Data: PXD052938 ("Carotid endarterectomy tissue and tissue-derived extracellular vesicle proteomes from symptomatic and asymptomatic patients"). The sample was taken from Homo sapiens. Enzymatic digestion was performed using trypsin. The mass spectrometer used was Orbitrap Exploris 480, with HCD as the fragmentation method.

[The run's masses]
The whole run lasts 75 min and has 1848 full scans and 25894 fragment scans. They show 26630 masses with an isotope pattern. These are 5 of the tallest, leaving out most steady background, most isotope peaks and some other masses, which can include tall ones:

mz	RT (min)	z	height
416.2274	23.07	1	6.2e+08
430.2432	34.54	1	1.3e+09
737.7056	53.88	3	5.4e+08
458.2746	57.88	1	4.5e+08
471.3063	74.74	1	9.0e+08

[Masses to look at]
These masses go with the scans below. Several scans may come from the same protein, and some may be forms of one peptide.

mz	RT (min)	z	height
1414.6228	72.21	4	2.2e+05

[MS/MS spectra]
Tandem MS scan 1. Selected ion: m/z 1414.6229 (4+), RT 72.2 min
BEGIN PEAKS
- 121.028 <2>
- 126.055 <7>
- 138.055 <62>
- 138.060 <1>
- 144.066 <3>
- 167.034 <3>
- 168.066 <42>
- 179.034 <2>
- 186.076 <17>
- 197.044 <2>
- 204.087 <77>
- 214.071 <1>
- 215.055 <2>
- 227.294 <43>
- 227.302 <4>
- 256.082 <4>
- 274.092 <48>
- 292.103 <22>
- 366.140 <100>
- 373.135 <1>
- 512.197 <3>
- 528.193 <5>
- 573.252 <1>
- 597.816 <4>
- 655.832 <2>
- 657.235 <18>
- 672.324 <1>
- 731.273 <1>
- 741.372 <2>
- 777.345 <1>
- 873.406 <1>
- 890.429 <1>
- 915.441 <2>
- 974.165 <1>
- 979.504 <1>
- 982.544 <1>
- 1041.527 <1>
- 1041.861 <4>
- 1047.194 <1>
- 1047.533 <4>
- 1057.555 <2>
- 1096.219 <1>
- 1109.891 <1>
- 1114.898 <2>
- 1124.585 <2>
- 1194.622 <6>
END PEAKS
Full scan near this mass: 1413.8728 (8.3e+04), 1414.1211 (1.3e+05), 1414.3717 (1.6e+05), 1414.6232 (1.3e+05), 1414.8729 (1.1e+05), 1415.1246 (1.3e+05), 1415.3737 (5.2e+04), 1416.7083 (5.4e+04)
Peak annotations:
m/z 982.54: y(8)+
m/z 1194.62: y(10)+
m/z 597.82: y(10)++
m/z 741.37: y(13)++
m/z 373.14: b(3)+
m/z 573.25: b(5)+
m/z 672.32: b(6)+
m/z 915.44: b(9)+
m/z 1124.59: b(11)-NH3+
m/z 138.06: HexNAc fragment oxonium
m/z 144.07: HexNAc fragment oxonium
m/z 168.07: HexNAc-2H2O oxonium
m/z 186.08: HexNAc-H2O oxonium
m/z 204.09: HexNAc oxonium
m/z 366.14: HexHexNAc oxonium
m/z 528.19: Hex2HexNAc oxonium
m/z 979.50: Y0+++
m/z 1047.19: Y1+++
m/z 1114.90: Y2+++
m/z 1047.53: Y1+++ isotope
Best candidate: QEDLSVGSVLLTVNATDPDSLQHQTIR, glycosylated (about 2718 Da of glycan, composition uncertain), taking the precursor as the M+1 isotope peak
Match probability: 90%

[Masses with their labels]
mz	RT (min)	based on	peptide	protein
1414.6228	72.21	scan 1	QEDLSVGSVLLTVNATDPDSLQHQTIR plus an N-glycan near 2718 Da; its composition is open, taking the precursor as the M+1 isotope peak	CDH13